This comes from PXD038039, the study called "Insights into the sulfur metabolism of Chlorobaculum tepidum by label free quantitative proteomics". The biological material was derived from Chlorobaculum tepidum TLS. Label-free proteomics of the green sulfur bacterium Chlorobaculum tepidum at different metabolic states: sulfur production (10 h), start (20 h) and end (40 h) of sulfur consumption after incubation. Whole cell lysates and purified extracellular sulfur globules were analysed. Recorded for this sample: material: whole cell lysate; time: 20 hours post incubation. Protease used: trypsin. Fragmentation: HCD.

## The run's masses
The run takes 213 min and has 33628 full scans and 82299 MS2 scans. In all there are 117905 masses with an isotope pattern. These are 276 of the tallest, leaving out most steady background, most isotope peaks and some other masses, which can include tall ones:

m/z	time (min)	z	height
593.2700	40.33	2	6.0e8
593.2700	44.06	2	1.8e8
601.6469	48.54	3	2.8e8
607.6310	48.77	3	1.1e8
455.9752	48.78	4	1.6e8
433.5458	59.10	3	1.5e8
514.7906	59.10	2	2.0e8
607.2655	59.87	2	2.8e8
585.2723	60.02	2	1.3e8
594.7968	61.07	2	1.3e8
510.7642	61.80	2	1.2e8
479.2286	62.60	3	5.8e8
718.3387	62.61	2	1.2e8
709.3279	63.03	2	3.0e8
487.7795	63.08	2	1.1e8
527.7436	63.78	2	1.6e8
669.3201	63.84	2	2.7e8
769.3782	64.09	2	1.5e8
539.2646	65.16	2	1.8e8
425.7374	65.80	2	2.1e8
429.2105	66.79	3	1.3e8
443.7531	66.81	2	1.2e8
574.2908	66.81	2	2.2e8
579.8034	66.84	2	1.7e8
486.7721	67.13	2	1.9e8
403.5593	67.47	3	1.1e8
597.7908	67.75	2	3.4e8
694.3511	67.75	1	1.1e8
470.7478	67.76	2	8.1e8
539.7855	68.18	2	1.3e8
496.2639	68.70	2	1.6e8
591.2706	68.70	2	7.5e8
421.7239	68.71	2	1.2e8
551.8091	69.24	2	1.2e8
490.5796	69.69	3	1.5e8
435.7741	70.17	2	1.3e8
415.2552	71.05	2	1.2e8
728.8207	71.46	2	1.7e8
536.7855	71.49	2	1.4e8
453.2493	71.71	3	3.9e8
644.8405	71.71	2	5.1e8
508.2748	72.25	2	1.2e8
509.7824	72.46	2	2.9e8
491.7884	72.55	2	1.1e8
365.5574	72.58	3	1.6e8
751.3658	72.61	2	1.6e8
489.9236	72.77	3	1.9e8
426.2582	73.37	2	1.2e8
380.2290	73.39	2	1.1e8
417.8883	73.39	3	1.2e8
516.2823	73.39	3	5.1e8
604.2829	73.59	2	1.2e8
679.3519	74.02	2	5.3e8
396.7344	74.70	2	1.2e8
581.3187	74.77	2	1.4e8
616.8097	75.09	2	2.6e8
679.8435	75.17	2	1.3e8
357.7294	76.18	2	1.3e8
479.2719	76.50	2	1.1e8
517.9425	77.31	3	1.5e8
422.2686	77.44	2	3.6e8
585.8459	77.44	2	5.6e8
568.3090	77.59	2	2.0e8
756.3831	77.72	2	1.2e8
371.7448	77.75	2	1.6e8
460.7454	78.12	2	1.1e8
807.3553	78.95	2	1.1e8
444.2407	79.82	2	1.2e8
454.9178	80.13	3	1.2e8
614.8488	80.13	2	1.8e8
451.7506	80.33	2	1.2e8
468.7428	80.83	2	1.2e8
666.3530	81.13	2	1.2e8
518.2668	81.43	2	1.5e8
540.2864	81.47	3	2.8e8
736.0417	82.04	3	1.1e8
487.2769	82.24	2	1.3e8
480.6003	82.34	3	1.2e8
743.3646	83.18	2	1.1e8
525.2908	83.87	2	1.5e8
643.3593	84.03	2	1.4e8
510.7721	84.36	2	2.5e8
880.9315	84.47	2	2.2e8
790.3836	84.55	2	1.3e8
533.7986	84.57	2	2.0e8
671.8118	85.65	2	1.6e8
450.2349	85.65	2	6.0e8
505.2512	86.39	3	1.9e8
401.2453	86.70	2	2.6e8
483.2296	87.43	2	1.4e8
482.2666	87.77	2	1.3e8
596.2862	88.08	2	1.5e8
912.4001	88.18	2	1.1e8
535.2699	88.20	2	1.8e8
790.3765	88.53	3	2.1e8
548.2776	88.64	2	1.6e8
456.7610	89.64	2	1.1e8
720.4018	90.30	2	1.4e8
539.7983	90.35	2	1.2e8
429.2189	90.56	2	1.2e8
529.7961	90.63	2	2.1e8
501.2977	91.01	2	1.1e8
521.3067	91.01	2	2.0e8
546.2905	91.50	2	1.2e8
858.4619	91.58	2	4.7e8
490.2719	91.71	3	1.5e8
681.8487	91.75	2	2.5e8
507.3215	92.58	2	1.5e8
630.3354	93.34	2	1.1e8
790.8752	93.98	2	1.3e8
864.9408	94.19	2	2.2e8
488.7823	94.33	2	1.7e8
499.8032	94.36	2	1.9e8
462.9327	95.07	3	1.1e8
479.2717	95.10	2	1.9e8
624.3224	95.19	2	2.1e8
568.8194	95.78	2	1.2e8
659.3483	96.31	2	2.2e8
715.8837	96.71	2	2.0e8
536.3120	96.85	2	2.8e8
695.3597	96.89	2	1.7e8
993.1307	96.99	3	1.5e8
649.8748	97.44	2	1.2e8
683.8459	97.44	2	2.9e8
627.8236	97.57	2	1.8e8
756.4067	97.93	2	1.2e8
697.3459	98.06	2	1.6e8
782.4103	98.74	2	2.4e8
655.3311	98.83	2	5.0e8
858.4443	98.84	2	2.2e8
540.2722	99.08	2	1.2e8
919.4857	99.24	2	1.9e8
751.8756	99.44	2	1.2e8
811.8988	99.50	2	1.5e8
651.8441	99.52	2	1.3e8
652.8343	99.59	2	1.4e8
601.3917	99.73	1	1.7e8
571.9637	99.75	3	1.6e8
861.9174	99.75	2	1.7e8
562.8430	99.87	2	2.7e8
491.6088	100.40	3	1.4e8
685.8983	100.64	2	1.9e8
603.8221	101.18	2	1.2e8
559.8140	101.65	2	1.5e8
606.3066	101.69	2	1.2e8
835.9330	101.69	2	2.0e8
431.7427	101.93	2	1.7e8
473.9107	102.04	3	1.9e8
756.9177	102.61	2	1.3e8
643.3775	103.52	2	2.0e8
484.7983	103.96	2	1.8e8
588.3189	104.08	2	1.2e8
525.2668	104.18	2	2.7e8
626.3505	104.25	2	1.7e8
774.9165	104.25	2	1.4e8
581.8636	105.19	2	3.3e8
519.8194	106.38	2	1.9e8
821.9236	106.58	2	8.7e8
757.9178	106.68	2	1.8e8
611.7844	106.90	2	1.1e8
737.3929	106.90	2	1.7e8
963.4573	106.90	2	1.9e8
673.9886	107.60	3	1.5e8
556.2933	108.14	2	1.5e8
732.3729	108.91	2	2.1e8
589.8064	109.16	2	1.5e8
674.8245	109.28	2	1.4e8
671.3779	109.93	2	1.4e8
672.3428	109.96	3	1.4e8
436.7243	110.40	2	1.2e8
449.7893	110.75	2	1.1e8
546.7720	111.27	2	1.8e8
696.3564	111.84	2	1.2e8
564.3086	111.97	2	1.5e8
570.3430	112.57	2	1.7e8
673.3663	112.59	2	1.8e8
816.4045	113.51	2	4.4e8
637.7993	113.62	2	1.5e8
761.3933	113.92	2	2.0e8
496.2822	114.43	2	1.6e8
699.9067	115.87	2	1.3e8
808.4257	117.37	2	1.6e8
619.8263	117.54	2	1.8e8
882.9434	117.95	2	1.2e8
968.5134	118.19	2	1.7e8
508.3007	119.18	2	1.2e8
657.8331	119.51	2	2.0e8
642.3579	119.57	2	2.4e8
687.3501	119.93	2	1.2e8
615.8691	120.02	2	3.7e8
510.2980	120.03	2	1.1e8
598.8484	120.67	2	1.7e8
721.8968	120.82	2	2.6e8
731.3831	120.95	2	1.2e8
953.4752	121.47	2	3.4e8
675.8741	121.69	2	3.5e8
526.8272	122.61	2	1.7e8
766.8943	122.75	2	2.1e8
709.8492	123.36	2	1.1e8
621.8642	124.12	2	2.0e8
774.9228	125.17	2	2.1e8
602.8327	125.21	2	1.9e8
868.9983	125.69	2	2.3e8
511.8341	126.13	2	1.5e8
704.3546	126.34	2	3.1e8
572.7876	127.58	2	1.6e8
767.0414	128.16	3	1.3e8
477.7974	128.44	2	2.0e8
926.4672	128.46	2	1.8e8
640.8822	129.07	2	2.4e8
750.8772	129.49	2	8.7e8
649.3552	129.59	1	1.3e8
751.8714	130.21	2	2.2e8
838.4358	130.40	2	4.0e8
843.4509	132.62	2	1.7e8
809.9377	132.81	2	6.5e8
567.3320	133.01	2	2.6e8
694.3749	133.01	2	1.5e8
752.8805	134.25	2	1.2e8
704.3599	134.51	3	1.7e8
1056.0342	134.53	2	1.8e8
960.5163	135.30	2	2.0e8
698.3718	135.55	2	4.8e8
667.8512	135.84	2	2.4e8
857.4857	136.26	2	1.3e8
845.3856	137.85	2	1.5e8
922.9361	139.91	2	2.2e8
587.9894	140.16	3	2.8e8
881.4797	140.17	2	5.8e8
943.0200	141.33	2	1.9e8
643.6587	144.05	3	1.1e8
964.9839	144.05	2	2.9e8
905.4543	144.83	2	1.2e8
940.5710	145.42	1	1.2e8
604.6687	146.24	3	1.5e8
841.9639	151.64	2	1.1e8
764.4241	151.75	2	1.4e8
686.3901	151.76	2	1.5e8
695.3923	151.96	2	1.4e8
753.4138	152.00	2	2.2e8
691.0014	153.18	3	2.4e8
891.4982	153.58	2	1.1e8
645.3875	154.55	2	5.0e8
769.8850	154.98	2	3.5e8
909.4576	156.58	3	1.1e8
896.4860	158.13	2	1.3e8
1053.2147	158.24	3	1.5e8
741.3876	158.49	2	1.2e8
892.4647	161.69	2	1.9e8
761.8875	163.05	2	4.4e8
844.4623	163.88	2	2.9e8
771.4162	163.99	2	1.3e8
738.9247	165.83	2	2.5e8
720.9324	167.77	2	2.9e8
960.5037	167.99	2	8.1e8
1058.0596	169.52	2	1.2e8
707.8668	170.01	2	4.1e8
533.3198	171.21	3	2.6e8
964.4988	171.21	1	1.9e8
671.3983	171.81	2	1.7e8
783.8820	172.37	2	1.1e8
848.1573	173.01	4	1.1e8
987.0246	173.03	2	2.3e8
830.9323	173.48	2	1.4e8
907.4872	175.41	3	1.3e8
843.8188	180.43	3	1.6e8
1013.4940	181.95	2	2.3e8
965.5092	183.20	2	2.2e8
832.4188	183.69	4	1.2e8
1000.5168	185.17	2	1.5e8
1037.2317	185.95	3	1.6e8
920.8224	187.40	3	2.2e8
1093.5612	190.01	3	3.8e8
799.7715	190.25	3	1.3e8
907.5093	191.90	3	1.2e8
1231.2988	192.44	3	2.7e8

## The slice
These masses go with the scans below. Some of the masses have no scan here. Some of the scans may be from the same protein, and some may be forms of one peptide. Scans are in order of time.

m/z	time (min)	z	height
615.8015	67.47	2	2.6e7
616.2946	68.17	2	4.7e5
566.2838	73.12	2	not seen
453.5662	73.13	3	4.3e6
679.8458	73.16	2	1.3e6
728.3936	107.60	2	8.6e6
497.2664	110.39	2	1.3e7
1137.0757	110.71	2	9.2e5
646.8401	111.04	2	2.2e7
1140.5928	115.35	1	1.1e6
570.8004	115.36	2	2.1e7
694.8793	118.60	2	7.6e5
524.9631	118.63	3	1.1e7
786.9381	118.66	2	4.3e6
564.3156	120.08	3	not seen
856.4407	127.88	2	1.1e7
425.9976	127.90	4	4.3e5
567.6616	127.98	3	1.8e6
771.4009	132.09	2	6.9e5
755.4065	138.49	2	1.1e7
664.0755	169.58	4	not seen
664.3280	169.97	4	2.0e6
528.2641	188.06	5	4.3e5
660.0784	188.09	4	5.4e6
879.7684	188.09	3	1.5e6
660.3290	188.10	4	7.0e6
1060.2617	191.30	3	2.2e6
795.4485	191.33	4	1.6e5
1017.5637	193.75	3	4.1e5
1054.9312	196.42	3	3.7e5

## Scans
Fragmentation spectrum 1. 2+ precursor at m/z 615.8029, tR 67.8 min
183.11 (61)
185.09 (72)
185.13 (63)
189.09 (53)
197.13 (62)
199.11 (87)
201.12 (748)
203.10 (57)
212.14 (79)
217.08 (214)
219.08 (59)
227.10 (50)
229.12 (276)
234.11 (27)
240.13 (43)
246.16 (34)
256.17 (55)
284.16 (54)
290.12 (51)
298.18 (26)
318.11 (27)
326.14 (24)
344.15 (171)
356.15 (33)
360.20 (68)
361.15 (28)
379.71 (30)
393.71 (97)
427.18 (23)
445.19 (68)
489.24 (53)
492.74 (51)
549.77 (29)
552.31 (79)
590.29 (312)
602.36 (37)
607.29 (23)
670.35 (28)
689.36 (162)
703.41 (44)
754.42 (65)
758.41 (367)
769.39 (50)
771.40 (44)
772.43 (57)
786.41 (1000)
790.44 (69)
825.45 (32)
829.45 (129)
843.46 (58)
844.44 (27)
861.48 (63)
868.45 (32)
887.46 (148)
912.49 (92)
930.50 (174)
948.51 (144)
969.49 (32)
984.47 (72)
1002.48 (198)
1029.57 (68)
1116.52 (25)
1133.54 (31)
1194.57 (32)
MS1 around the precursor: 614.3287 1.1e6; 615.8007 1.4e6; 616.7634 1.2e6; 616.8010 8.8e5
Fragment assignments: {"y2": 246.16, "y3": 360.20, "y4": 489.24, "y5": 590.29, "y6": 689.36, "y7": 786.41, "y7 2+": 393.71, "y8": 887.46, "y9": 1002.48, "b2": 229.12, "b3": 344.15, "b4": 445.19, "y7-NH3": 769.39, "y9-H2O": 984.47, "y9-H2O 2+": 492.74, "y10-NH3 2+": 549.77, "b3-H2O": 326.14, "b4-H2O": 427.18, "a2": 201.12, "precursor-NH3 2+": 607.29, "int(DT-CO)": 189.09, "int(PV)": 197.13, "int(TP)": 199.11, "int(DT)": 217.08, "int(TPV)": 298.18}
Rank 1: DLDTPVTENAR (0.99)
Source protein: Threonine--tRNA ligase (thrS, Q8KAN0)

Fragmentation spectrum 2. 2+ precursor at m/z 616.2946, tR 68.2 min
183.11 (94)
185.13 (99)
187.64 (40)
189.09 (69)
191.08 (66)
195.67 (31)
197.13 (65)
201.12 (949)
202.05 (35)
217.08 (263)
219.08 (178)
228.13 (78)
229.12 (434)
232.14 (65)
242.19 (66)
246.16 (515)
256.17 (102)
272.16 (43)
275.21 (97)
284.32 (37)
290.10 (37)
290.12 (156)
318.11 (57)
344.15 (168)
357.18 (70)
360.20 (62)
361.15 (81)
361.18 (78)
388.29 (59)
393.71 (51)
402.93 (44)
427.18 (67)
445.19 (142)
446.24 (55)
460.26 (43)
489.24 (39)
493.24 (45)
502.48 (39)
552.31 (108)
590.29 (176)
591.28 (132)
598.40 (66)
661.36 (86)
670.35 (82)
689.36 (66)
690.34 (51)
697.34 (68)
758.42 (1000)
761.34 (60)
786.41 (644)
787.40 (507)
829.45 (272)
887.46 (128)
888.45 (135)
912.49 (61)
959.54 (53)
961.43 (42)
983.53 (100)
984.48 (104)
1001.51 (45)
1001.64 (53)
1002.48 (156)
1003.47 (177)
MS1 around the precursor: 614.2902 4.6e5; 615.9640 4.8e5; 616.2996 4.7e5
Fragment assignments: {"y2": 246.16, "y3": 360.20, "y4": 489.24, "y5": 590.29, "y6": 689.36, "y7": 786.41, "y7 2+": 393.71, "y8": 887.46, "y9": 1002.48, "b2": 229.12, "b3": 344.15, "b4": 445.19, "y9-H2O": 984.48, "b4-H2O": 427.18, "a2": 201.12, "int(DT-CO)": 189.09, "int(PV)": 197.13, "int(DT)": 217.08, "y9 iso1": 1003.47}
Rank 1: DLDTPVTENAR as its M+1 isotope (0.70) / DLDTPVTEN(deam)AR (0.20)
Source protein: Threonine--tRNA ligase (thrS, Q8KAN0)

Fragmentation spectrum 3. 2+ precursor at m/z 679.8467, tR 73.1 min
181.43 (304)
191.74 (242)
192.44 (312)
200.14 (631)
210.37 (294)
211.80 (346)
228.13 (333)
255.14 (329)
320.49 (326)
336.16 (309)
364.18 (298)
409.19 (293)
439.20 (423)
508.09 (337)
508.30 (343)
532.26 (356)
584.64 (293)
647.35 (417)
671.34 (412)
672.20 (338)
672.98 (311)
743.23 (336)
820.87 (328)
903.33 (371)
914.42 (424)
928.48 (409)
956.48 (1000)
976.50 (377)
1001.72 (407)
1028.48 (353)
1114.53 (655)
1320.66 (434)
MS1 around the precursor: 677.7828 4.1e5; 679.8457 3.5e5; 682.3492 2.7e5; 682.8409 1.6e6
Fragment assignments: {"y4": 532.26, "b2": 228.13, "b8": 956.48, "y2-NH3": 255.14, "y7-NH3": 914.42, "y9-NH3": 1114.53, "a2": 200.14, "a8": 928.48, "precursor-NH3 2+": 671.34}
Rank 1: NLSINREEMPR (0.90)
Source protein: Threonine--tRNA ligase (thrS, Q8KAN0)

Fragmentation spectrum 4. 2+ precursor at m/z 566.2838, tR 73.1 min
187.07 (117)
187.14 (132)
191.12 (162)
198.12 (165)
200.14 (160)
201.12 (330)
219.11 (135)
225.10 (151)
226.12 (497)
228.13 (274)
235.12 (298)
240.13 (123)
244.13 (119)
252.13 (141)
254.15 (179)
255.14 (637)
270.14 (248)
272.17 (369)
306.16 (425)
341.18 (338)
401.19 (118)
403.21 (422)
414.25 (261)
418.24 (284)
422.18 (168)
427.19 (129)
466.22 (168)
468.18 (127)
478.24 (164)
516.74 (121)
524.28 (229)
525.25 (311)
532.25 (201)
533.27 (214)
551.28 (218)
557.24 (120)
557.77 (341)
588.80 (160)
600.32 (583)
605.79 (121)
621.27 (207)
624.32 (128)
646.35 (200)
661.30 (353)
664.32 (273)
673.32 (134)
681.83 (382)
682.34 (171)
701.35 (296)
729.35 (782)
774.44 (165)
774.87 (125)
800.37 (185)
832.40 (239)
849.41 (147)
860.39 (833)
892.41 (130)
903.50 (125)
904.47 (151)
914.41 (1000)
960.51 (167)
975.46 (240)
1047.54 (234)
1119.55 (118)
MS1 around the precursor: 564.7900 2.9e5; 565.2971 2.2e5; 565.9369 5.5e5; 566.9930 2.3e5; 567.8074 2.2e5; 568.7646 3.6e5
Fragment assignments: {"y2": 272.17, "y3": 403.21, "y4": 532.25, "y5": 661.30, "y7 2+": 466.22, "b2": 201.12, "b6": 729.35, "b7": 860.39, "y2-NH3": 255.14, "y6-NH3": 800.37, "y7-NH3": 914.41, "a6": 701.35, "a7": 832.40, "precursor-NH3 2+": 557.77}
Rank 1: SINREEMPR (0.99)
Source protein: Threonine--tRNA ligase (thrS, Q8KAN0)

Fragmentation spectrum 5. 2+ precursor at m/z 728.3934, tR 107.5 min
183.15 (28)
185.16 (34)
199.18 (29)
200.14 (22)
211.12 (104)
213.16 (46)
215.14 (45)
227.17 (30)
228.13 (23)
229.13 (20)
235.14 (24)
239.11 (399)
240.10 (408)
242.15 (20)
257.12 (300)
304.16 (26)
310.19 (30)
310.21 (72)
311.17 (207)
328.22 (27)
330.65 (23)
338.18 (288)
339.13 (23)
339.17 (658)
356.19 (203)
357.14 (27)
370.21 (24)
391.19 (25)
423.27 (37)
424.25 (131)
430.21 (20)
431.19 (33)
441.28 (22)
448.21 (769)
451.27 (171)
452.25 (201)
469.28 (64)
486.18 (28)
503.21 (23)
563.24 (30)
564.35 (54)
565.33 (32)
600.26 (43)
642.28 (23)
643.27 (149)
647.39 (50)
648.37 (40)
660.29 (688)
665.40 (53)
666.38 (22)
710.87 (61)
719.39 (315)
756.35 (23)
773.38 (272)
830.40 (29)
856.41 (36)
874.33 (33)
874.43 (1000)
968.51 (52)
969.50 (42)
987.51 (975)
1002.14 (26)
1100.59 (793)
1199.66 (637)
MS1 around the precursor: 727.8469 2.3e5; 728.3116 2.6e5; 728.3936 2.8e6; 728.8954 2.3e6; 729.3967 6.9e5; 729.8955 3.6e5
Fragment assignments: {"y2": 304.16, "y3": 391.19, "y4": 448.21, "y5": 563.24, "y6": 660.29, "y6 2+": 330.65, "y7": 773.38, "y8": 874.43, "y9": 987.51, "y10": 1100.59, "y11": 1199.66, "b2": 257.12, "b3": 356.19, "b4": 469.28, "y4-H2O": 430.21, "y4-NH3": 431.19, "y6-H2O": 642.28, "y6-NH3": 643.27, "y7-NH3": 756.35, "y8-H2O": 856.41, "y9-H2O": 969.50, "b2-H2O": 239.11, "b2-NH3": 240.10, "b3-H2O": 338.18, "b3-NH3": 339.17, "b4-H2O": 451.27, "b4-NH3": 452.25, "b5-H2O": 564.35, "b5-NH3": 565.33, "b6-H2O": 665.40, "b6-NH3": 666.38, "a2": 229.13, "a4": 441.28, "precursor-H2O 2+": 719.39, "int(VI-CO)": 185.16, "int(II-CO)": 199.18, "int(QV-CO)": 200.14, "int(VI)": 213.16, "int(IT)": 215.14, "int(II)": 227.17, "int(QV)": 228.13, "int(IIT-H2O)": 310.21, "int(IIT)": 328.22, "int(PDGS)": 357.14, "int(PDGSE)": 486.18}
Rank 1: QQVIITLPDGSER (0.99)
Source protein: Threonine--tRNA ligase (thrS, Q8KAN0)

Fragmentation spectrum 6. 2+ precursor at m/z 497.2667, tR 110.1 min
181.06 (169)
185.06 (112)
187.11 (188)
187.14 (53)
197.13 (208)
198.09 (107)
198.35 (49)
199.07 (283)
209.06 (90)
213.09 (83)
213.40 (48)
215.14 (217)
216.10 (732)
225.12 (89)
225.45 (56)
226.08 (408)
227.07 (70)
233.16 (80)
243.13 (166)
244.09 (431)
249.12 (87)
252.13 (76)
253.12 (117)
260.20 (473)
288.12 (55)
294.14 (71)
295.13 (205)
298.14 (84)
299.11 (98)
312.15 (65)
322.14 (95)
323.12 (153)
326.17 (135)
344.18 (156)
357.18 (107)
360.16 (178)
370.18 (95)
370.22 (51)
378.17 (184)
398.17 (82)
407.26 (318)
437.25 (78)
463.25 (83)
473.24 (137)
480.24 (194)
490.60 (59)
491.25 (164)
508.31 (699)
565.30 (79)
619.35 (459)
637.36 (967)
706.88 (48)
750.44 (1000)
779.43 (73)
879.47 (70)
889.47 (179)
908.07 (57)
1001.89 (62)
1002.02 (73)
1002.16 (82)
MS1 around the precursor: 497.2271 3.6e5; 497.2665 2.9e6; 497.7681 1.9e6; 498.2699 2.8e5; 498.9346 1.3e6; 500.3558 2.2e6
Fragment assignments: {"y2": 260.20, "y3": 407.26, "y4": 508.31, "y5": 637.36, "y6": 750.44, "b2": 244.09, "b3": 357.18, "y5-H2O": 619.35, "b2-H2O": 226.08, "b2-NH3": 227.07, "a2": 216.10, "int(EL-CO)": 215.14, "int(EL-H2O)": 225.12, "int(EL)": 243.13, "int(TF)": 249.12, "int(LET-H2O)": 326.17, "int(LET)": 344.18, "int(ETF-H2O)": 360.16, "int(ETF)": 378.17, "int(LETF)": 491.25}
Rank 1: NELETFLK (0.99)
Source protein: Threonine--tRNA ligase (thrS, Q8KAN0)

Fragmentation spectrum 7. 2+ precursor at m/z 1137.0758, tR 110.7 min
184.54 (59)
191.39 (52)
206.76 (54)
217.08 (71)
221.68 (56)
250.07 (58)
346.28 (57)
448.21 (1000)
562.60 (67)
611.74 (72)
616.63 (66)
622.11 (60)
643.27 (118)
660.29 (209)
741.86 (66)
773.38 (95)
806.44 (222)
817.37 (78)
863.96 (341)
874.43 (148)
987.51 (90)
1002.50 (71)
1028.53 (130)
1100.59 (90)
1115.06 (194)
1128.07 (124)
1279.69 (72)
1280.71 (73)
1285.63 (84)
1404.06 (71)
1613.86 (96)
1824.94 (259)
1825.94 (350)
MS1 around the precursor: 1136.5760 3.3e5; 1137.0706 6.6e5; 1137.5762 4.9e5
Fragment assignments: {"y4": 448.21, "y6": 660.29, "y7": 773.38, "y8": 874.43, "y9": 987.51, "y10": 1100.59, "y14 2+": 806.44, "y15 2+": 863.96, "y18 2+": 1028.53, "b2": 217.08, "b7": 817.37, "b11": 1285.63, "b16": 1824.94, "y6-NH3": 643.27, "precursor-NH3 2+": 1128.07, "b16 iso1": 1825.94}
Rank 1: SEITDDRQQVIITLPDGSER as its M+1 isotope (0.99)
Source protein: Threonine--tRNA ligase (thrS, Q8KAN0)

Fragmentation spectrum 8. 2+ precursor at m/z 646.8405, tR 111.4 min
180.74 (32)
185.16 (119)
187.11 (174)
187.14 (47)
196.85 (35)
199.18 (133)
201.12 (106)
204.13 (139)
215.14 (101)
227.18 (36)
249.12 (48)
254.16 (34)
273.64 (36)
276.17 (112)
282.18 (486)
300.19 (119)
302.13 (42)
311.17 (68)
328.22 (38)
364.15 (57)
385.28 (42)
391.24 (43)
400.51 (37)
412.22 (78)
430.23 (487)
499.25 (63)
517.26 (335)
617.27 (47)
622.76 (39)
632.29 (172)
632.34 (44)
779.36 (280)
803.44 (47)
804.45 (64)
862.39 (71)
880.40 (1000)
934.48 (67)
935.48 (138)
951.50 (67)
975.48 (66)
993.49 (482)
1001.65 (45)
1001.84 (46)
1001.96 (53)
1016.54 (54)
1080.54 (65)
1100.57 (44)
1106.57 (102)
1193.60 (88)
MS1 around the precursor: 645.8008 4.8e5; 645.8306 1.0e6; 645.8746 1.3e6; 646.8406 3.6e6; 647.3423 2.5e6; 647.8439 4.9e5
Fragment assignments: {"y2": 204.13, "y4": 430.23, "y5": 517.26, "y6": 632.29, "y7": 779.36, "y8": 880.40, "y9": 993.49, "y10": 1106.57, "y11": 1193.60, "b2": 187.11, "b3": 300.19, "y4-H2O": 412.22, "y5-H2O": 499.25, "y8-H2O": 862.39, "y9-H2O": 975.48, "b3-H2O": 282.18, "int(IT-CO)": 187.14, "int(II-CO)": 199.18, "int(SI)": 201.12, "int(IT)": 215.14, "int(II)": 227.18, "int(TF)": 249.12, "int(IIT)": 328.22, "int(TFD)": 364.15}
Rank 1: VSIITFDSPEGK (0.99)
Source protein: Threonine--tRNA ligase (thrS, Q8KAN0)

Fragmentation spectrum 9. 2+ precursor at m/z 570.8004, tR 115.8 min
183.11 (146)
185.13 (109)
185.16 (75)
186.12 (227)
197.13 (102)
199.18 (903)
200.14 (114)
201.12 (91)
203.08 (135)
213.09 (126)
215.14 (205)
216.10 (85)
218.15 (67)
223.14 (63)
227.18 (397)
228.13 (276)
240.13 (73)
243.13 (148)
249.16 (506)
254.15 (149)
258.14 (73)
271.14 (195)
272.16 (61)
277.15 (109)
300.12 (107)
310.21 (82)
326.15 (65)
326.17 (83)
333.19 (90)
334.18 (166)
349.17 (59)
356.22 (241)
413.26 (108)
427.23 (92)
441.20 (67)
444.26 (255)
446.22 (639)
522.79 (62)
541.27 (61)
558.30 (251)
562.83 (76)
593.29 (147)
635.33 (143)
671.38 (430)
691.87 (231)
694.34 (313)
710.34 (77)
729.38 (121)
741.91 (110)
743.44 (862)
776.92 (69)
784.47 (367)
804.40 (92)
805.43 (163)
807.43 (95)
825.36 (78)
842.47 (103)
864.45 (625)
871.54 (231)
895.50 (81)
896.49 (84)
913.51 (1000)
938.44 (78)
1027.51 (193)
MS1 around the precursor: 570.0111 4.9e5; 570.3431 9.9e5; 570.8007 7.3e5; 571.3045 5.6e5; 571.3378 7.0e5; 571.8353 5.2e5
Fragment assignments: {"y3": 349.17, "y4": 446.22, "y5": 593.29, "y6": 694.34, "y7": 807.43, "y8": 864.45, "y9": 1027.51, "b2": 277.15, "b3": 334.18, "a2": 249.16, "int(GIT-H2O)": 254.15, "int(GIT)": 272.16, "int(PSD)": 300.12}
Rank 1: IYGITFPSDK (0.99)
Source protein: Threonine--tRNA ligase (thrS, Q8KAN0)

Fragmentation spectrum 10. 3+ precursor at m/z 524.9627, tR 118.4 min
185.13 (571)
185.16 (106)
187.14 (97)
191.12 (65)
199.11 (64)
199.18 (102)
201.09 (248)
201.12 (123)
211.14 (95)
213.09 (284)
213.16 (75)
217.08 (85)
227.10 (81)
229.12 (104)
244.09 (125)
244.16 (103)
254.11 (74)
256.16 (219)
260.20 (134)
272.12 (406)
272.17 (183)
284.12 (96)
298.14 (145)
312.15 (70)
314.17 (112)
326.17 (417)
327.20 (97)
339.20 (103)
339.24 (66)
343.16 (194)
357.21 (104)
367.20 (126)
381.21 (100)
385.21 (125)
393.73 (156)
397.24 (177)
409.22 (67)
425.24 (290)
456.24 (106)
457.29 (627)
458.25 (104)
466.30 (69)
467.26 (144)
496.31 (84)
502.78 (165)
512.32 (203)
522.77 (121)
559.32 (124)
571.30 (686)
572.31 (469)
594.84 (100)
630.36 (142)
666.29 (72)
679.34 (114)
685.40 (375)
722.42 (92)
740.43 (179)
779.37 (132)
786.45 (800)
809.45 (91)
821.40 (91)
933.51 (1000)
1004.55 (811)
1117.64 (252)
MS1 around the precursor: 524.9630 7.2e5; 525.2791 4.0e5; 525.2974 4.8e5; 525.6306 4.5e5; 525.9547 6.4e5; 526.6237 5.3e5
Fragment assignments: {"y2": 272.17, "y4": 457.29, "y5": 572.31, "y6": 685.40, "y7": 786.45, "y7 2+": 393.73, "y8": 933.51, "y8 2+": 467.26, "y9": 1004.55, "y9 2+": 502.78, "y10": 1117.64, "y10 2+": 559.32, "y11 2+": 594.84, "y12 2+": 630.36, "b2": 185.13, "b3": 314.17, "b4": 385.21, "b5": 456.24, "y8-H2O 2+": 458.25, "b4-H2O": 367.20, "a4": 357.21, "int(AE)": 201.09, "int(ID-CO)": 201.12, "int(ID)": 229.12, "int(AEA-H2O)": 254.11, "int(AAL)": 256.16, "int(AEA)": 272.12, "int(AALA)": 327.20, "int(AEAA)": 343.16}
Rank 1: LAEAALAFTIDGKPR (0.99)
Source protein: Threonine--tRNA ligase (thrS, Q8KAN0)

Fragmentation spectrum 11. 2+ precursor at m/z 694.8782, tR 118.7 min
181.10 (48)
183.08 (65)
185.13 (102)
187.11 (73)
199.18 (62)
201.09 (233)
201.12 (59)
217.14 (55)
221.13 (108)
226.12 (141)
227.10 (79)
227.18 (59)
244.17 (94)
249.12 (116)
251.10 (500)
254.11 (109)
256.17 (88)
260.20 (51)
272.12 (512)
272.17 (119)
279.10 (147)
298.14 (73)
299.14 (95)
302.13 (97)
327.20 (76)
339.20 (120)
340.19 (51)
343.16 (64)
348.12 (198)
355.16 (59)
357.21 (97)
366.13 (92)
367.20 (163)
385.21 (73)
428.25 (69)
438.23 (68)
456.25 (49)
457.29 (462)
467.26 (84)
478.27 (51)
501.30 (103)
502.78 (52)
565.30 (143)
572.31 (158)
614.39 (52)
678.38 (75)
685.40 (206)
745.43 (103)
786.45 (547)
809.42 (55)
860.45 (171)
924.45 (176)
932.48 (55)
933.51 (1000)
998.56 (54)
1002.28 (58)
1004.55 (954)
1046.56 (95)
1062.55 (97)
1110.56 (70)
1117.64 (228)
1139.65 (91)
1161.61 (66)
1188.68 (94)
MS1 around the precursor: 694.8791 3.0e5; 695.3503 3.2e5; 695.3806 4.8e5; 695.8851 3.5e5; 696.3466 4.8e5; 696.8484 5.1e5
Compared with scan 10, this peptide measures about 184.12 Da lighter. Shared peaks include scan 10's y5, y6, y7, y8, y8 2+, y9, y9 2+ and y10. Shifted by that mass: scan 10's b4 to 201.09 (b2 here), b5 to 272.12 (b3 here).
Fragment assignments: {"y2": 272.17, "y4": 457.29, "y5": 572.31, "y6": 685.40, "y7": 786.45, "y8": 933.51, "y8 2+": 467.26, "y9": 1004.55, "y9 2+": 502.78, "y10": 1117.64, "y11": 1188.68, "b2": 201.09, "b3": 272.12, "b4": 385.21, "b5": 456.25, "b2-H2O": 183.08, "b3-H2O": 254.11, "b4-H2O": 367.20, "b5-H2O": 438.23, "a4": 357.21, "a5": 428.25, "int(AL)": 185.13, "int(FT-CO)": 221.13, "int(FT)": 249.12, "int(AAL)": 256.17, "int(AALA)": 327.20}
Rank 1: EAALAFTIDGKPR (0.99)
Source protein: Threonine--tRNA ligase (thrS, Q8KAN0)

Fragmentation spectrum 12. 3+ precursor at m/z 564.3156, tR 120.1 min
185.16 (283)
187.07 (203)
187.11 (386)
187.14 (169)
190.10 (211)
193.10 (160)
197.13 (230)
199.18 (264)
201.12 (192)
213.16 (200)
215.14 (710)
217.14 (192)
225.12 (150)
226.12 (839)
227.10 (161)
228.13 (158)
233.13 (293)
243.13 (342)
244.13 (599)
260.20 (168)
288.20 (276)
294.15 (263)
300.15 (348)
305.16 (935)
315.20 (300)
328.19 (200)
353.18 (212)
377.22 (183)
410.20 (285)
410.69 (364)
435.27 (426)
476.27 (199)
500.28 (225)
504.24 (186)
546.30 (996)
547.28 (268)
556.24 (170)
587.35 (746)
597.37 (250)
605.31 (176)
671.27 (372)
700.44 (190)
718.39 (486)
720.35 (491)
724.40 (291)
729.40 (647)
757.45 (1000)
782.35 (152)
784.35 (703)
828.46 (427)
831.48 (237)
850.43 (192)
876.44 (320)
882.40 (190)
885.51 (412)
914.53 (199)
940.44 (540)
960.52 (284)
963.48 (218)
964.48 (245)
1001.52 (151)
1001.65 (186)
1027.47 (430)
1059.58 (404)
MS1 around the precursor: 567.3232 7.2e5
Fragment assignments: {"y2": 260.20, "y4": 476.27, "y5": 605.31, "y6": 718.39, "y7": 831.48, "y8": 960.52, "y9": 1059.58, "y12 2+": 724.40, "b2": 244.13, "b4": 504.24, "b2-H2O": 226.12, "b2-NH3": 227.10}
Rank 1: KDPYKVEILEDTLK (0.99)
Source protein: Threonine--tRNA ligase (thrS, Q8KAN0)
Further peaks fit a co-eluting peptide: VSGVLDDFM(ox)K/2 at m/z 563.78, with b2 187.11, y2 294.15, y4 556.24, y5 671.27, y6 784.35, y8 940.44, y9 1027.47

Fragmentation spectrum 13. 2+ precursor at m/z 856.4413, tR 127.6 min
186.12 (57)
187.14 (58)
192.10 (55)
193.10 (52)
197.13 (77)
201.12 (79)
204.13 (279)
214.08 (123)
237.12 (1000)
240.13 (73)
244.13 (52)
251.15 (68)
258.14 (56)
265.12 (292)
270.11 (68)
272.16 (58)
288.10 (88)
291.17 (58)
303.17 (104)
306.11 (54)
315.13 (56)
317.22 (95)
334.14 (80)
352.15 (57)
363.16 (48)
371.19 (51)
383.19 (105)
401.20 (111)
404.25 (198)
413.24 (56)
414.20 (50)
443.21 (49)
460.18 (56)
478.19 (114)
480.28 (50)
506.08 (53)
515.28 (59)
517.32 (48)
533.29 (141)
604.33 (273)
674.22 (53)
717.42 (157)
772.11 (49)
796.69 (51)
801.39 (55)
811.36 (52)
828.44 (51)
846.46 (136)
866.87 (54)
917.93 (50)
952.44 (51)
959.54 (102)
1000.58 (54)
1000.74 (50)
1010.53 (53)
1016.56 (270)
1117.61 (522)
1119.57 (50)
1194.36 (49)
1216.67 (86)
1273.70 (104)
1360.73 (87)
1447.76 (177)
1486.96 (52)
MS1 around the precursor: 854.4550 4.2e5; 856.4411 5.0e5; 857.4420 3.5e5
Fragment assignments: {"y2": 204.13, "y3": 317.22, "y4": 404.25, "y5": 533.29, "y6": 604.33, "y7": 717.42, "y8": 846.46, "y9": 959.54, "y10": 1016.56, "y11": 1117.61, "y12": 1216.67, "y13": 1273.70, "y14": 1360.73, "y15": 1447.76, "b2": 265.12, "b3": 352.15, "y2-H2O": 186.12, "y5-H2O": 515.28, "y8-H2O": 828.44, "b3-H2O": 334.14, "b5-H2O": 478.19, "a2": 237.12, "int(VT)": 201.12, "int(GVT-H2O)": 240.13, "int(SGV)": 244.13, "int(GVT)": 258.14, "int(TGL)": 272.16, "int(TGLE)": 401.20, "int(GLEI)": 413.24, "int(EIAE)": 443.21}
Rank 1: TYSSGVTGLEIAESIGK (0.99)
Source protein: Threonine--tRNA ligase (thrS, Q8KAN0)

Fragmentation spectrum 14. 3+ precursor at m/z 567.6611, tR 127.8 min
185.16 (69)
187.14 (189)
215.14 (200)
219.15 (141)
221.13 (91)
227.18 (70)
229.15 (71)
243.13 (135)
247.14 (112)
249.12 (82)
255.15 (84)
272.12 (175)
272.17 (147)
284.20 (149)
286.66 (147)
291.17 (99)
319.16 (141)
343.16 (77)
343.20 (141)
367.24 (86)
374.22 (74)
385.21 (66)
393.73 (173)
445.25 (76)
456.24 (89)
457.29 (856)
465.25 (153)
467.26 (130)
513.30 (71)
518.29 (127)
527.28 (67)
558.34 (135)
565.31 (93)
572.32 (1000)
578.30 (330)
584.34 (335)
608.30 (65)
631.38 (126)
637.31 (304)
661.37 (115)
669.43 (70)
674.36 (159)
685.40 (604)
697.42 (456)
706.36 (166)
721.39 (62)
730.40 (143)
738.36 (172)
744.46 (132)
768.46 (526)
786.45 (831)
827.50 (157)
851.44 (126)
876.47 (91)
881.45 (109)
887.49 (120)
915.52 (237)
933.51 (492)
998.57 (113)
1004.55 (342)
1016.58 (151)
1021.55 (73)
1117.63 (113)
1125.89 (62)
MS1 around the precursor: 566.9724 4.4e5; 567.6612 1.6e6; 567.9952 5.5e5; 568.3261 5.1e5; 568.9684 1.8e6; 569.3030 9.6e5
Compared with scan 10, this peptide measures about 128.10 Da heavier. The peaks in common include scan 10's y5, y6, y7, y7 2+, y8, y8 2+, y9 and y10. Moved by the same mass: scan 10's b4 to 513.30 (b5 here), b5 to 584.34 (b6 here).
Fragment assignments: {"y2": 272.17, "y4": 457.29, "y4 2+": 229.15, "y5": 572.32, "y5 2+": 286.66, "y6": 685.40, "y6 2+": 343.20, "y7": 786.45, "y7 2+": 393.73, "y8": 933.51, "y8 2+": 467.26, "y9": 1004.55, "y10": 1117.63, "y14 2+": 730.40, "b5": 513.30, "b6": 584.34, "b7": 697.42, "b8": 768.46, "b9": 915.52, "b10": 1016.58, "y2-NH3": 255.15, "y14-H2O 2+": 721.39, "b10-H2O": 998.57, "a7": 669.43, "int(TI-CO)": 187.14, "int(TI)": 215.14, "int(FT-CO)": 221.13, "int(FT)": 249.12, "int(AEA)": 272.12, "int(AEAA)": 343.16, "int(LAEA)": 385.21}
Rank 1: KLAEAALAFTIDGKPR (0.99)
Source protein: Threonine--tRNA ligase (thrS, Q8KAN0)

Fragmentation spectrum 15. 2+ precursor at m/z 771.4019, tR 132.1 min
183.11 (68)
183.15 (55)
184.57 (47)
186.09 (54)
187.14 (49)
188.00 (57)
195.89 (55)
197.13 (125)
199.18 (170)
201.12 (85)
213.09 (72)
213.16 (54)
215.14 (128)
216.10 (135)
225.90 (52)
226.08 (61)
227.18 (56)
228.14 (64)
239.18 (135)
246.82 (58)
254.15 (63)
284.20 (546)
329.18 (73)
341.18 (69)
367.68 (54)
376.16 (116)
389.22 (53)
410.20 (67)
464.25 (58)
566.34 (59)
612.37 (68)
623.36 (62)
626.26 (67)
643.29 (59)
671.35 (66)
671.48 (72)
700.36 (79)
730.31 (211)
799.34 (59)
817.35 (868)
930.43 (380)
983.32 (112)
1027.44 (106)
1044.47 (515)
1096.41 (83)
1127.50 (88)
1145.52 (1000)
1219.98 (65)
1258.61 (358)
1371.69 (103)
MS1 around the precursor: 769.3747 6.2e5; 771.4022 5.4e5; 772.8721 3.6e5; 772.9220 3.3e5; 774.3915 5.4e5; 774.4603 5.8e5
Fragment assignments: {"y4": 643.29, "y5": 730.31, "y6": 817.35, "y7": 930.43, "y8": 1044.47, "y9": 1145.52, "y10": 1258.61, "y11": 1371.69, "b3": 284.20, "b6": 612.37, "y2-NH3": 376.16, "y4-NH3": 626.26, "y6-H2O": 799.34, "y8-NH3": 1027.44, "y9-H2O": 1127.50, "int(IS-H2O)": 183.11, "int(LT-CO)": 187.14, "int(LT-H2O)": 197.13, "int(LL-CO)": 199.18, "int(IS)": 201.12, "int(VL)": 213.16, "int(LT)": 215.14, "int(TN)": 216.10, "int(LL)": 227.18, "int(NI)": 228.14, "int(LTN)": 329.18}
Rank 1: AVLLTNISSSYW(diox)R (0.85)
Source protein: Threonine--tRNA ligase (thrS, Q8KAN0)

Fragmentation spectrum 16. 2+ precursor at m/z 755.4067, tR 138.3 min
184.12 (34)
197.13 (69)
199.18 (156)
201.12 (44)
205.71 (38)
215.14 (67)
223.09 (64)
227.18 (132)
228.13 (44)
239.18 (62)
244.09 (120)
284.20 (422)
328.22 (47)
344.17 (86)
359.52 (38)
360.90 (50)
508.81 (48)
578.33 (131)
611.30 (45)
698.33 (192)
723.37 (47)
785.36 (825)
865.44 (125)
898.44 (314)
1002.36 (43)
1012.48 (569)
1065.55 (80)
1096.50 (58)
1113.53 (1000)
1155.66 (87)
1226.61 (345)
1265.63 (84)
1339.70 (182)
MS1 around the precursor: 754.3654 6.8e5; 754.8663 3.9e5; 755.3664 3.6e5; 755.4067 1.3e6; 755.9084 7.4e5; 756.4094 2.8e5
Compared with scan 15, the neutral mass is about 31.99 Da lighter. Shared peaks include scan 15's b3. Shifted by that mass: scan 15's y4 to 611.30, y5 to 698.33, y6 to 785.36, y7 to 898.44, y8 to 1012.48.
Fragment assignments: {"y4": 611.30, "y5": 698.33, "y6": 785.36, "y7": 898.44, "y8": 1012.48, "y9": 1113.53, "y10": 1226.61, "y11": 1339.70, "b3": 284.20, "y2-NH3": 344.17, "y9-NH3": 1096.50, "int(LT-H2O)": 197.13, "int(LL-CO)": 199.18, "int(IS)": 201.12, "int(LT)": 215.14, "int(LL)": 227.18, "int(NI)": 228.13, "int(LLT)": 328.22}
Rank 1: AVLLTNISSSYWR (0.99)
Source protein: Threonine--tRNA ligase (thrS, Q8KAN0)

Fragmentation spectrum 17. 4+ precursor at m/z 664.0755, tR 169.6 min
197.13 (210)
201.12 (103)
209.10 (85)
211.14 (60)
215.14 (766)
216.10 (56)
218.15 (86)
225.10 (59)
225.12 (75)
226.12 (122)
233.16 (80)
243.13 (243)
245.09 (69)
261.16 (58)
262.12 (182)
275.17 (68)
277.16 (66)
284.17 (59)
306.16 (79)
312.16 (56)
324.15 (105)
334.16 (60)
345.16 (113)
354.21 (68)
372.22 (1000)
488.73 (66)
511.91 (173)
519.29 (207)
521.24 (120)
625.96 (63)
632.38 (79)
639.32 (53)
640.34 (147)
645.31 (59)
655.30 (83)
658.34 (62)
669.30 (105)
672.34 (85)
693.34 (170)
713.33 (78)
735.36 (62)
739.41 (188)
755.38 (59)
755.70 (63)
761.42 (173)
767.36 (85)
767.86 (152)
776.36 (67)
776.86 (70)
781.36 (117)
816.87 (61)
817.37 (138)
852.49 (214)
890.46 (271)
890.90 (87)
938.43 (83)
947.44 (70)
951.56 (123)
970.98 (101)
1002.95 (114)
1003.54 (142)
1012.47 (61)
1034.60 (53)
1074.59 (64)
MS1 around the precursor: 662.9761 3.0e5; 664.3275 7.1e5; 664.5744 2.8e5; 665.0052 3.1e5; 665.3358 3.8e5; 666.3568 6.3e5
Fragment assignments: {"y2": 218.15, "y3": 275.17, "y4": 372.22, "y5": 519.29, "y6": 632.38, "y7": 761.42, "y8": 890.46, "y9": 1003.54, "y10": 1074.59, "y18 2+": 970.98, "y19 3+": 693.34, "y20 3+": 755.38, "b2": 243.13, "y2-NH3": 201.12, "y4-H2O": 354.21, "b2-H2O": 225.12, "b13-H2O 2+": 781.36, "b14-H2O 2+": 816.87, "a2": 215.14, "int(AH)": 209.10, "int(HS)": 225.10, "int(PGA)": 226.12, "int(IF-CO)": 233.16, "int(IF)": 261.16, "int(FW-CO)": 306.16, "int(WH)": 324.15, "int(FW)": 334.16}
Rank 1: EIFWHSSSHLM(ox)AHAIEELFPGAK (0.99)
Source protein: Threonine--tRNA ligase (thrS, Q8KAN0)

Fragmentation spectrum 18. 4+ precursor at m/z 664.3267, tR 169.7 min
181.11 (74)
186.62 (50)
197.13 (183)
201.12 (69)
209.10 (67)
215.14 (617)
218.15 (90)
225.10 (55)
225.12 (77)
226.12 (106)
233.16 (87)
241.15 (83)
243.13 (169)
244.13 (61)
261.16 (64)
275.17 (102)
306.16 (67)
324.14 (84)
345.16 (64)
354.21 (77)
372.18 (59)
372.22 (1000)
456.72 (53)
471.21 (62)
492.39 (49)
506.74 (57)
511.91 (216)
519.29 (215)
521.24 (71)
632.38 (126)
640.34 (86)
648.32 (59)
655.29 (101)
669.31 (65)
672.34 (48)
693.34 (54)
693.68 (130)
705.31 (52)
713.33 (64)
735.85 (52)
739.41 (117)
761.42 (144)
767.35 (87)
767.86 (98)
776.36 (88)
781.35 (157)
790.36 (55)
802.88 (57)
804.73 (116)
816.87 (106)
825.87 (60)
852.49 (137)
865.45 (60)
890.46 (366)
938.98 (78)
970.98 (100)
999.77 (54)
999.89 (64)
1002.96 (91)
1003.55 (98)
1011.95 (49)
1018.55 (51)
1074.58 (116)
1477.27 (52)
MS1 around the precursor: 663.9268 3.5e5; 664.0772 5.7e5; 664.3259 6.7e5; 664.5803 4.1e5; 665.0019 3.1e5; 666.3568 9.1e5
Fragment assignments: {"y2": 218.15, "y3": 275.17, "y4": 372.22, "y4 2+": 186.62, "y5": 519.29, "y6": 632.38, "y7": 761.42, "y8": 890.46, "y9": 1003.55, "y10": 1074.58, "y18 2+": 970.98, "y19 3+": 693.34, "b2": 243.13, "b13 2+": 790.36, "b14 2+": 825.87, "y2-NH3": 201.12, "y4-H2O": 354.21, "y18-CH4SO 2+": 938.98, "b2-H2O": 225.12, "b13-H2O 2+": 781.35, "b14-H2O 2+": 816.87, "a2": 215.14, "int(AH-CO)": 181.11, "int(AH)": 209.10, "int(HS)": 225.10, "int(PGA)": 226.12, "int(IF-CO)": 233.16, "int(IF)": 261.16, "int(WH)": 324.14, "int(IEE)": 372.18, "int(FWH)": 471.21, "y19 3+ iso1": 693.68}
Rank 1: EIFWHSSSHLM(ox)AHAIEELFPGAK as its M+1 isotope (0.95)
Source protein: Threonine--tRNA ligase (thrS, Q8KAN0)

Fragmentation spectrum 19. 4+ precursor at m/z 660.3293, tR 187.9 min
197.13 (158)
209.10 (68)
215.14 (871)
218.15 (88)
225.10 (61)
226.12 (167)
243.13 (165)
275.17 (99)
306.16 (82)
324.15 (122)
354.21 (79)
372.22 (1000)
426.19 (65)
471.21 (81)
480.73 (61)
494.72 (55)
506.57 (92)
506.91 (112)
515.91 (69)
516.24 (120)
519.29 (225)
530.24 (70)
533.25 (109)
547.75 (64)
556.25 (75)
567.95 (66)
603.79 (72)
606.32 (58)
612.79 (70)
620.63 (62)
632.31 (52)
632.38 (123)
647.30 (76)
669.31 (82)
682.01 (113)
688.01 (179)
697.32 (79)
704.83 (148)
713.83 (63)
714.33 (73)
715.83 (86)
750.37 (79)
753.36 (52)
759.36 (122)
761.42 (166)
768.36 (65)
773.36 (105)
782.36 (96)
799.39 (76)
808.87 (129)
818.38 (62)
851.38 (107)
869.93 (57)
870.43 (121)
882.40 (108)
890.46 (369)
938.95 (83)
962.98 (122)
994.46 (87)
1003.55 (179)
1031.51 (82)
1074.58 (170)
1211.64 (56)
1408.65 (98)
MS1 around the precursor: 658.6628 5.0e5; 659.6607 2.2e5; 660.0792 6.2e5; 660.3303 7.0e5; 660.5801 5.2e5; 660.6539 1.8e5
Fragment assignments: {"y2": 218.15, "y3": 275.17, "y4": 372.22, "y5": 519.29, "y6": 632.38, "y7": 761.42, "y8": 890.46, "y9": 1003.55, "y10": 1074.58, "y11": 1211.64, "y11 2+": 606.32, "y18 2+": 962.98, "y19 2+": 1031.51, "y19 3+": 688.01, "b2": 243.13, "b9 2+": 556.25, "b10 2+": 612.79, "b12 2+": 713.83, "b13 2+": 782.36, "b16 2+": 938.95, "b17 3+": 669.31, "y4-H2O": 354.21, "b10-H2O 2+": 603.79, "b12-H2O": 1408.65, "b12-H2O 2+": 704.83, "b13-H2O 2+": 773.36, "b14-H2O 2+": 808.87, "b17-H2O 2+": 994.46, "a2": 215.14, "int(AH)": 209.10, "int(HS)": 225.10, "int(PGA)": 226.12, "int(WH)": 324.15, "int(FWH)": 471.21}
Rank 1: EIFWHSSSHLMAHAIEELFPGAK as its M+1 isotope (0.99)
Source protein: Threonine--tRNA ligase (thrS, Q8KAN0)

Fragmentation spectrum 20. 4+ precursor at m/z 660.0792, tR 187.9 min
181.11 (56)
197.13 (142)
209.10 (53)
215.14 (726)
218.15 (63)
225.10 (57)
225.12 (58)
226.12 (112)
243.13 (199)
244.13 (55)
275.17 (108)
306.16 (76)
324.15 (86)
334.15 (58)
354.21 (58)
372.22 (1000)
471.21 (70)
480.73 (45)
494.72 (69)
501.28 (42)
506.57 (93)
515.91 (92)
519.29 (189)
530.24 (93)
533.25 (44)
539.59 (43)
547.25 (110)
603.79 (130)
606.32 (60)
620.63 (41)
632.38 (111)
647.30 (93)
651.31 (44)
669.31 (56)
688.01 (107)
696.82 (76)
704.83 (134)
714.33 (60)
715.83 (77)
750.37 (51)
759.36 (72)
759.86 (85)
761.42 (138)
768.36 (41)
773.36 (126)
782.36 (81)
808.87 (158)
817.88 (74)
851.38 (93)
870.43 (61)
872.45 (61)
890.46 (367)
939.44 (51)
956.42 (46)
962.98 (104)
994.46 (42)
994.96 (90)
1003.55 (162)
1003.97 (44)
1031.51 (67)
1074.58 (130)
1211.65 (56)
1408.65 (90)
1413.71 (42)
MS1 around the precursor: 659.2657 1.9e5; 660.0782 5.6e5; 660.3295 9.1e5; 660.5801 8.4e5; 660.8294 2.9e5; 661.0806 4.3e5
Relative to scan 17, this peptide measures about 15.99 Da lighter. The peaks in common include that scan's y3, y4, y5, y6, y7, y8, y9 and y10. Shifted by that mass, divided by the ion's charge: that scan's y18 2+ to 962.98, y19 3+ to 688.01.
Fragment assignments: {"y2": 218.15, "y3": 275.17, "y4": 372.22, "y5": 519.29, "y6": 632.38, "y7": 761.42, "y8": 890.46, "y9": 1003.55, "y10": 1074.58, "y11": 1211.65, "y11 2+": 606.32, "y13": 1413.71, "y18 2+": 962.98, "y19 2+": 1031.51, "y19 3+": 688.01, "b2": 243.13, "b13 2+": 782.36, "b14 2+": 817.88, "b17 3+": 669.31, "y4-H2O": 354.21, "y8-H2O": 872.45, "b2-H2O": 225.12, "b8-H2O": 956.42, "b9-H2O 2+": 547.25, "b10-H2O 2+": 603.79, "b12-H2O": 1408.65, "b12-H2O 2+": 704.83, "b13-H2O 2+": 773.36, "b14-H2O 2+": 808.87, "b17-H2O 2+": 994.46, "a2": 215.14, "int(AH-CO)": 181.11, "int(AH)": 209.10, "int(HS)": 225.10, "int(PGA)": 226.12, "int(FW-CO)": 306.16, "int(WH)": 324.15, "int(FW)": 334.15, "int(FWH)": 471.21, "b17-H2O 2+ iso1": 994.96}
Rank 1: EIFWHSSSHLMAHAIEELFPGAK (0.99)
Source protein: Threonine--tRNA ligase (thrS, Q8KAN0)

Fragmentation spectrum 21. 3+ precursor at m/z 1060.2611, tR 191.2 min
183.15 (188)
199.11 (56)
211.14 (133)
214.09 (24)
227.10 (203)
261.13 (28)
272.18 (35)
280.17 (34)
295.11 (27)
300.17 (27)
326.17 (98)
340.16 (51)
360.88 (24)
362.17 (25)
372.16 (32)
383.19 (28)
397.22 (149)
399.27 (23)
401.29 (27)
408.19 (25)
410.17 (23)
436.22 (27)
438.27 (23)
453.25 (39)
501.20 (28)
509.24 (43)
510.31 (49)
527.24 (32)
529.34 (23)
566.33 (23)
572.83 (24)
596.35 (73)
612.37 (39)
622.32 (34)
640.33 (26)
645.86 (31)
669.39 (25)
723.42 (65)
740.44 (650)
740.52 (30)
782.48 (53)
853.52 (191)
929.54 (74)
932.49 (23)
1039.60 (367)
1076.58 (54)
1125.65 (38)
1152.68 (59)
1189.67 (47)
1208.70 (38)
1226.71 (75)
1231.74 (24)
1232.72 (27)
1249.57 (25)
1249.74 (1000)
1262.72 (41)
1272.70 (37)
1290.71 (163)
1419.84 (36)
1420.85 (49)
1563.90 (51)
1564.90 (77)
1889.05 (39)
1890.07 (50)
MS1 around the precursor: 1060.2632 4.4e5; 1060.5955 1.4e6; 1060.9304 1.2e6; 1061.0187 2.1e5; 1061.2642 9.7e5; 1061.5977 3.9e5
Fragment assignments: {"y3": 401.29, "y5": 529.34, "y7": 740.44, "y8": 853.52, "y9": 1039.60, "y10": 1152.68, "y11": 1249.74, "y13": 1419.84, "y15": 1563.90, "y18": 1889.05, "b6": 612.37, "b7": 669.39, "b8": 782.48, "b9": 929.54, "b10": 1076.58, "b11": 1189.67, "b12": 1290.71, "b12 2+": 645.86, "y7-NH3": 723.42, "y11-NH3": 1232.72, "b12-CH4SO": 1226.71, "b12-H2O": 1272.70, "a12": 1262.72, "int(LP-CO)": 183.15, "int(TP)": 199.11, "int(LP)": 211.14, "int(PE)": 227.10, "int(M(ox)L)": 261.13, "int(IW-CO)": 272.18, "int(FM(ox))": 295.11, "int(IW)": 300.17, "int(PEV)": 326.17, "int(PNGA)": 340.16, "int(M(ox)LT)": 362.17, "int(PEVG)": 383.19, "int(PIW)": 397.22, "int(LFM(ox))": 408.19, "int(PNGAI)": 453.25, "int(FM(ox)LT)": 509.24, "int(LPIW)": 510.31, "int(PEVGSG)": 527.24, "int(PNGAII)": 566.33, "y13 iso1": 1420.85, "y15 iso1": 1564.90, "y18 iso1": 1890.07}
Rank 1: KLGAELGLFM(ox)LTPEVGSGLPIWLPNGAIIR (0.99)
Source protein: Threonine--tRNA ligase (thrS, Q8KAN0)

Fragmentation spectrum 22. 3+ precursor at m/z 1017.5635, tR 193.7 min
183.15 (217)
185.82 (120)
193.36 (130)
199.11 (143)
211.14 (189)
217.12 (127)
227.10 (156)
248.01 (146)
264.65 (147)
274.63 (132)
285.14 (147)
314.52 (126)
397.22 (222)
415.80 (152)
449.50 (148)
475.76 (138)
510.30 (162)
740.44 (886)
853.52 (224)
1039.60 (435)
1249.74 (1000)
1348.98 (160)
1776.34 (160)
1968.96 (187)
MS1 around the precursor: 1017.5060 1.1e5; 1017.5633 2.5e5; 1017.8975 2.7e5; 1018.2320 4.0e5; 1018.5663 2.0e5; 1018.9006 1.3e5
Relative to scan 21, the neutral mass is about 128.09 Da lighter. Recurring here: scan 21's y7, y8, y9 and y11.
Fragment assignments: {"y7": 740.44, "y8": 853.52, "y9": 1039.60, "y11": 1249.74, "int(LP-CO)": 183.15, "int(TP)": 199.11, "int(LP)": 211.14, "int(PE)": 227.10, "int(PIW)": 397.22, "int(LPIW)": 510.30}
Rank 1: LGAELGLFM(ox)LTPEVGSGLPIWLPNGAIIR (0.60)
Source protein: Threonine--tRNA ligase (thrS, Q8KAN0), if the peptide is right

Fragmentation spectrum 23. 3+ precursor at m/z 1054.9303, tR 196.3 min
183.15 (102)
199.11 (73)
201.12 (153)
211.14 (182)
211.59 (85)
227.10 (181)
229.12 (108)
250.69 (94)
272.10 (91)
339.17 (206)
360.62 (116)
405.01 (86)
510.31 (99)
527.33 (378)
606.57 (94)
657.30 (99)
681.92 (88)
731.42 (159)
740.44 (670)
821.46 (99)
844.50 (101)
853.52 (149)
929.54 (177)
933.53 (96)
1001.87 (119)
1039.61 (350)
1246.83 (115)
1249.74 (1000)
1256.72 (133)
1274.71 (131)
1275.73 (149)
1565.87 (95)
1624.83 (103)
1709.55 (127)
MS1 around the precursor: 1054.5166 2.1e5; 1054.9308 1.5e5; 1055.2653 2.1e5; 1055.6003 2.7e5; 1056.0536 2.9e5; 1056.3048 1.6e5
Relative to scan 21, this peptide measures about 15.99 Da lighter. Shared peaks include scan 21's b9, y7, y8, y9 and y11. Moved by the same mass: scan 21's b12 to 1274.71.
Fragment assignments: {"y7": 740.44, "y8": 853.52, "y9": 1039.61, "y11": 1249.74, "y12 2+": 681.92, "b9": 929.54, "b12": 1274.71, "int(LP-CO)": 183.15, "int(TP)": 199.11, "int(EV-CO)": 201.12, "int(LP)": 211.14, "int(PE)": 227.10, "int(EV)": 229.12, "int(LPIW)": 510.31}
Rank 1: KLGAELGLFMLTPEVGSGLPIWLPNGAIIR (0.60)
Source protein: Threonine--tRNA ligase (thrS, Q8KAN0), if the peptide is right

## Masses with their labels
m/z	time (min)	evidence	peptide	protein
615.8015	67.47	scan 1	DLDTPVTENAR	thrS
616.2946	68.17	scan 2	DLDTPVTENAR as its M+1 isotope (uncertain)	thrS
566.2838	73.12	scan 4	SINREEMPR	thrS
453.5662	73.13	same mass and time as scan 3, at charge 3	NLSINREEMPR	thrS
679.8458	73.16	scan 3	NLSINREEMPR	thrS
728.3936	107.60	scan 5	QQVIITLPDGSER	thrS
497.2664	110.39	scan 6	NELETFLK	thrS
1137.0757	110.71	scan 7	SEITDDRQQVIITLPDGSER as its M+1 isotope	thrS
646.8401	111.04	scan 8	VSIITFDSPEGK	thrS
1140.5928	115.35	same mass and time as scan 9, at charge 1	IYGITFPSDK	thrS
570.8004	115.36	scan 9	IYGITFPSDK	thrS
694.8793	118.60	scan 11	EAALAFTIDGKPR	thrS
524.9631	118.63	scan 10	LAEAALAFTIDGKPR	thrS
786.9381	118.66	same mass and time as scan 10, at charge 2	LAEAALAFTIDGKPR	thrS
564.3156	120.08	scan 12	KDPYKVEILEDTLK	thrS
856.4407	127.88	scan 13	TYSSGVTGLEIAESIGK	thrS
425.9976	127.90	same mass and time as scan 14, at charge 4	KLAEAALAFTIDGKPR	thrS
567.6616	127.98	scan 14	KLAEAALAFTIDGKPR	thrS
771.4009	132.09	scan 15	AVLLTNISSSYW(diox)R	thrS
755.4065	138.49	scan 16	AVLLTNISSSYWR	thrS
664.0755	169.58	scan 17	EIFWHSSSHLM(ox)AHAIEELFPGAK	thrS
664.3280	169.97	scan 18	EIFWHSSSHLM(ox)AHAIEELFPGAK as its M+1 isotope	thrS
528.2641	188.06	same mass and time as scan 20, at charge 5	EIFWHSSSHLMAHAIEELFPGAK	thrS
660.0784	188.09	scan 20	EIFWHSSSHLMAHAIEELFPGAK	thrS
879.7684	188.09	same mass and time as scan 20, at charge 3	EIFWHSSSHLMAHAIEELFPGAK	thrS
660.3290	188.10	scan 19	EIFWHSSSHLMAHAIEELFPGAK as its M+1 isotope	thrS
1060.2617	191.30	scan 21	KLGAELGLFM(ox)LTPEVGSGLPIWLPNGAIIR	thrS
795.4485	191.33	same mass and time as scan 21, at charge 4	KLGAELGLFM(ox)LTPEVGSGLPIWLPNGAIIR	thrS
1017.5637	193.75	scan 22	LGAELGLFM(ox)LTPEVGSGLPIWLPNGAIIR (uncertain)	thrS, if the peptide is right
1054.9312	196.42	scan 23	KLGAELGLFMLTPEVGSGLPIWLPNGAIIR (uncertain)	thrS, if the peptide is right

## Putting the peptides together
- Scans 1, 2, 3, 4, 5, 6, 7, 8, 9, 10, 11, 12, 13, 14, 15, 16, 17, 18, 19, 20 and 21: 16 peptides of Threonine--tRNA ligase (thrS, Q8KAN0). These scans cover residues 2-100, 140-150, 162-175, 205-217, 228-237 and 256-293 of its 657 residues. Scans 22 and 23 may belong here too.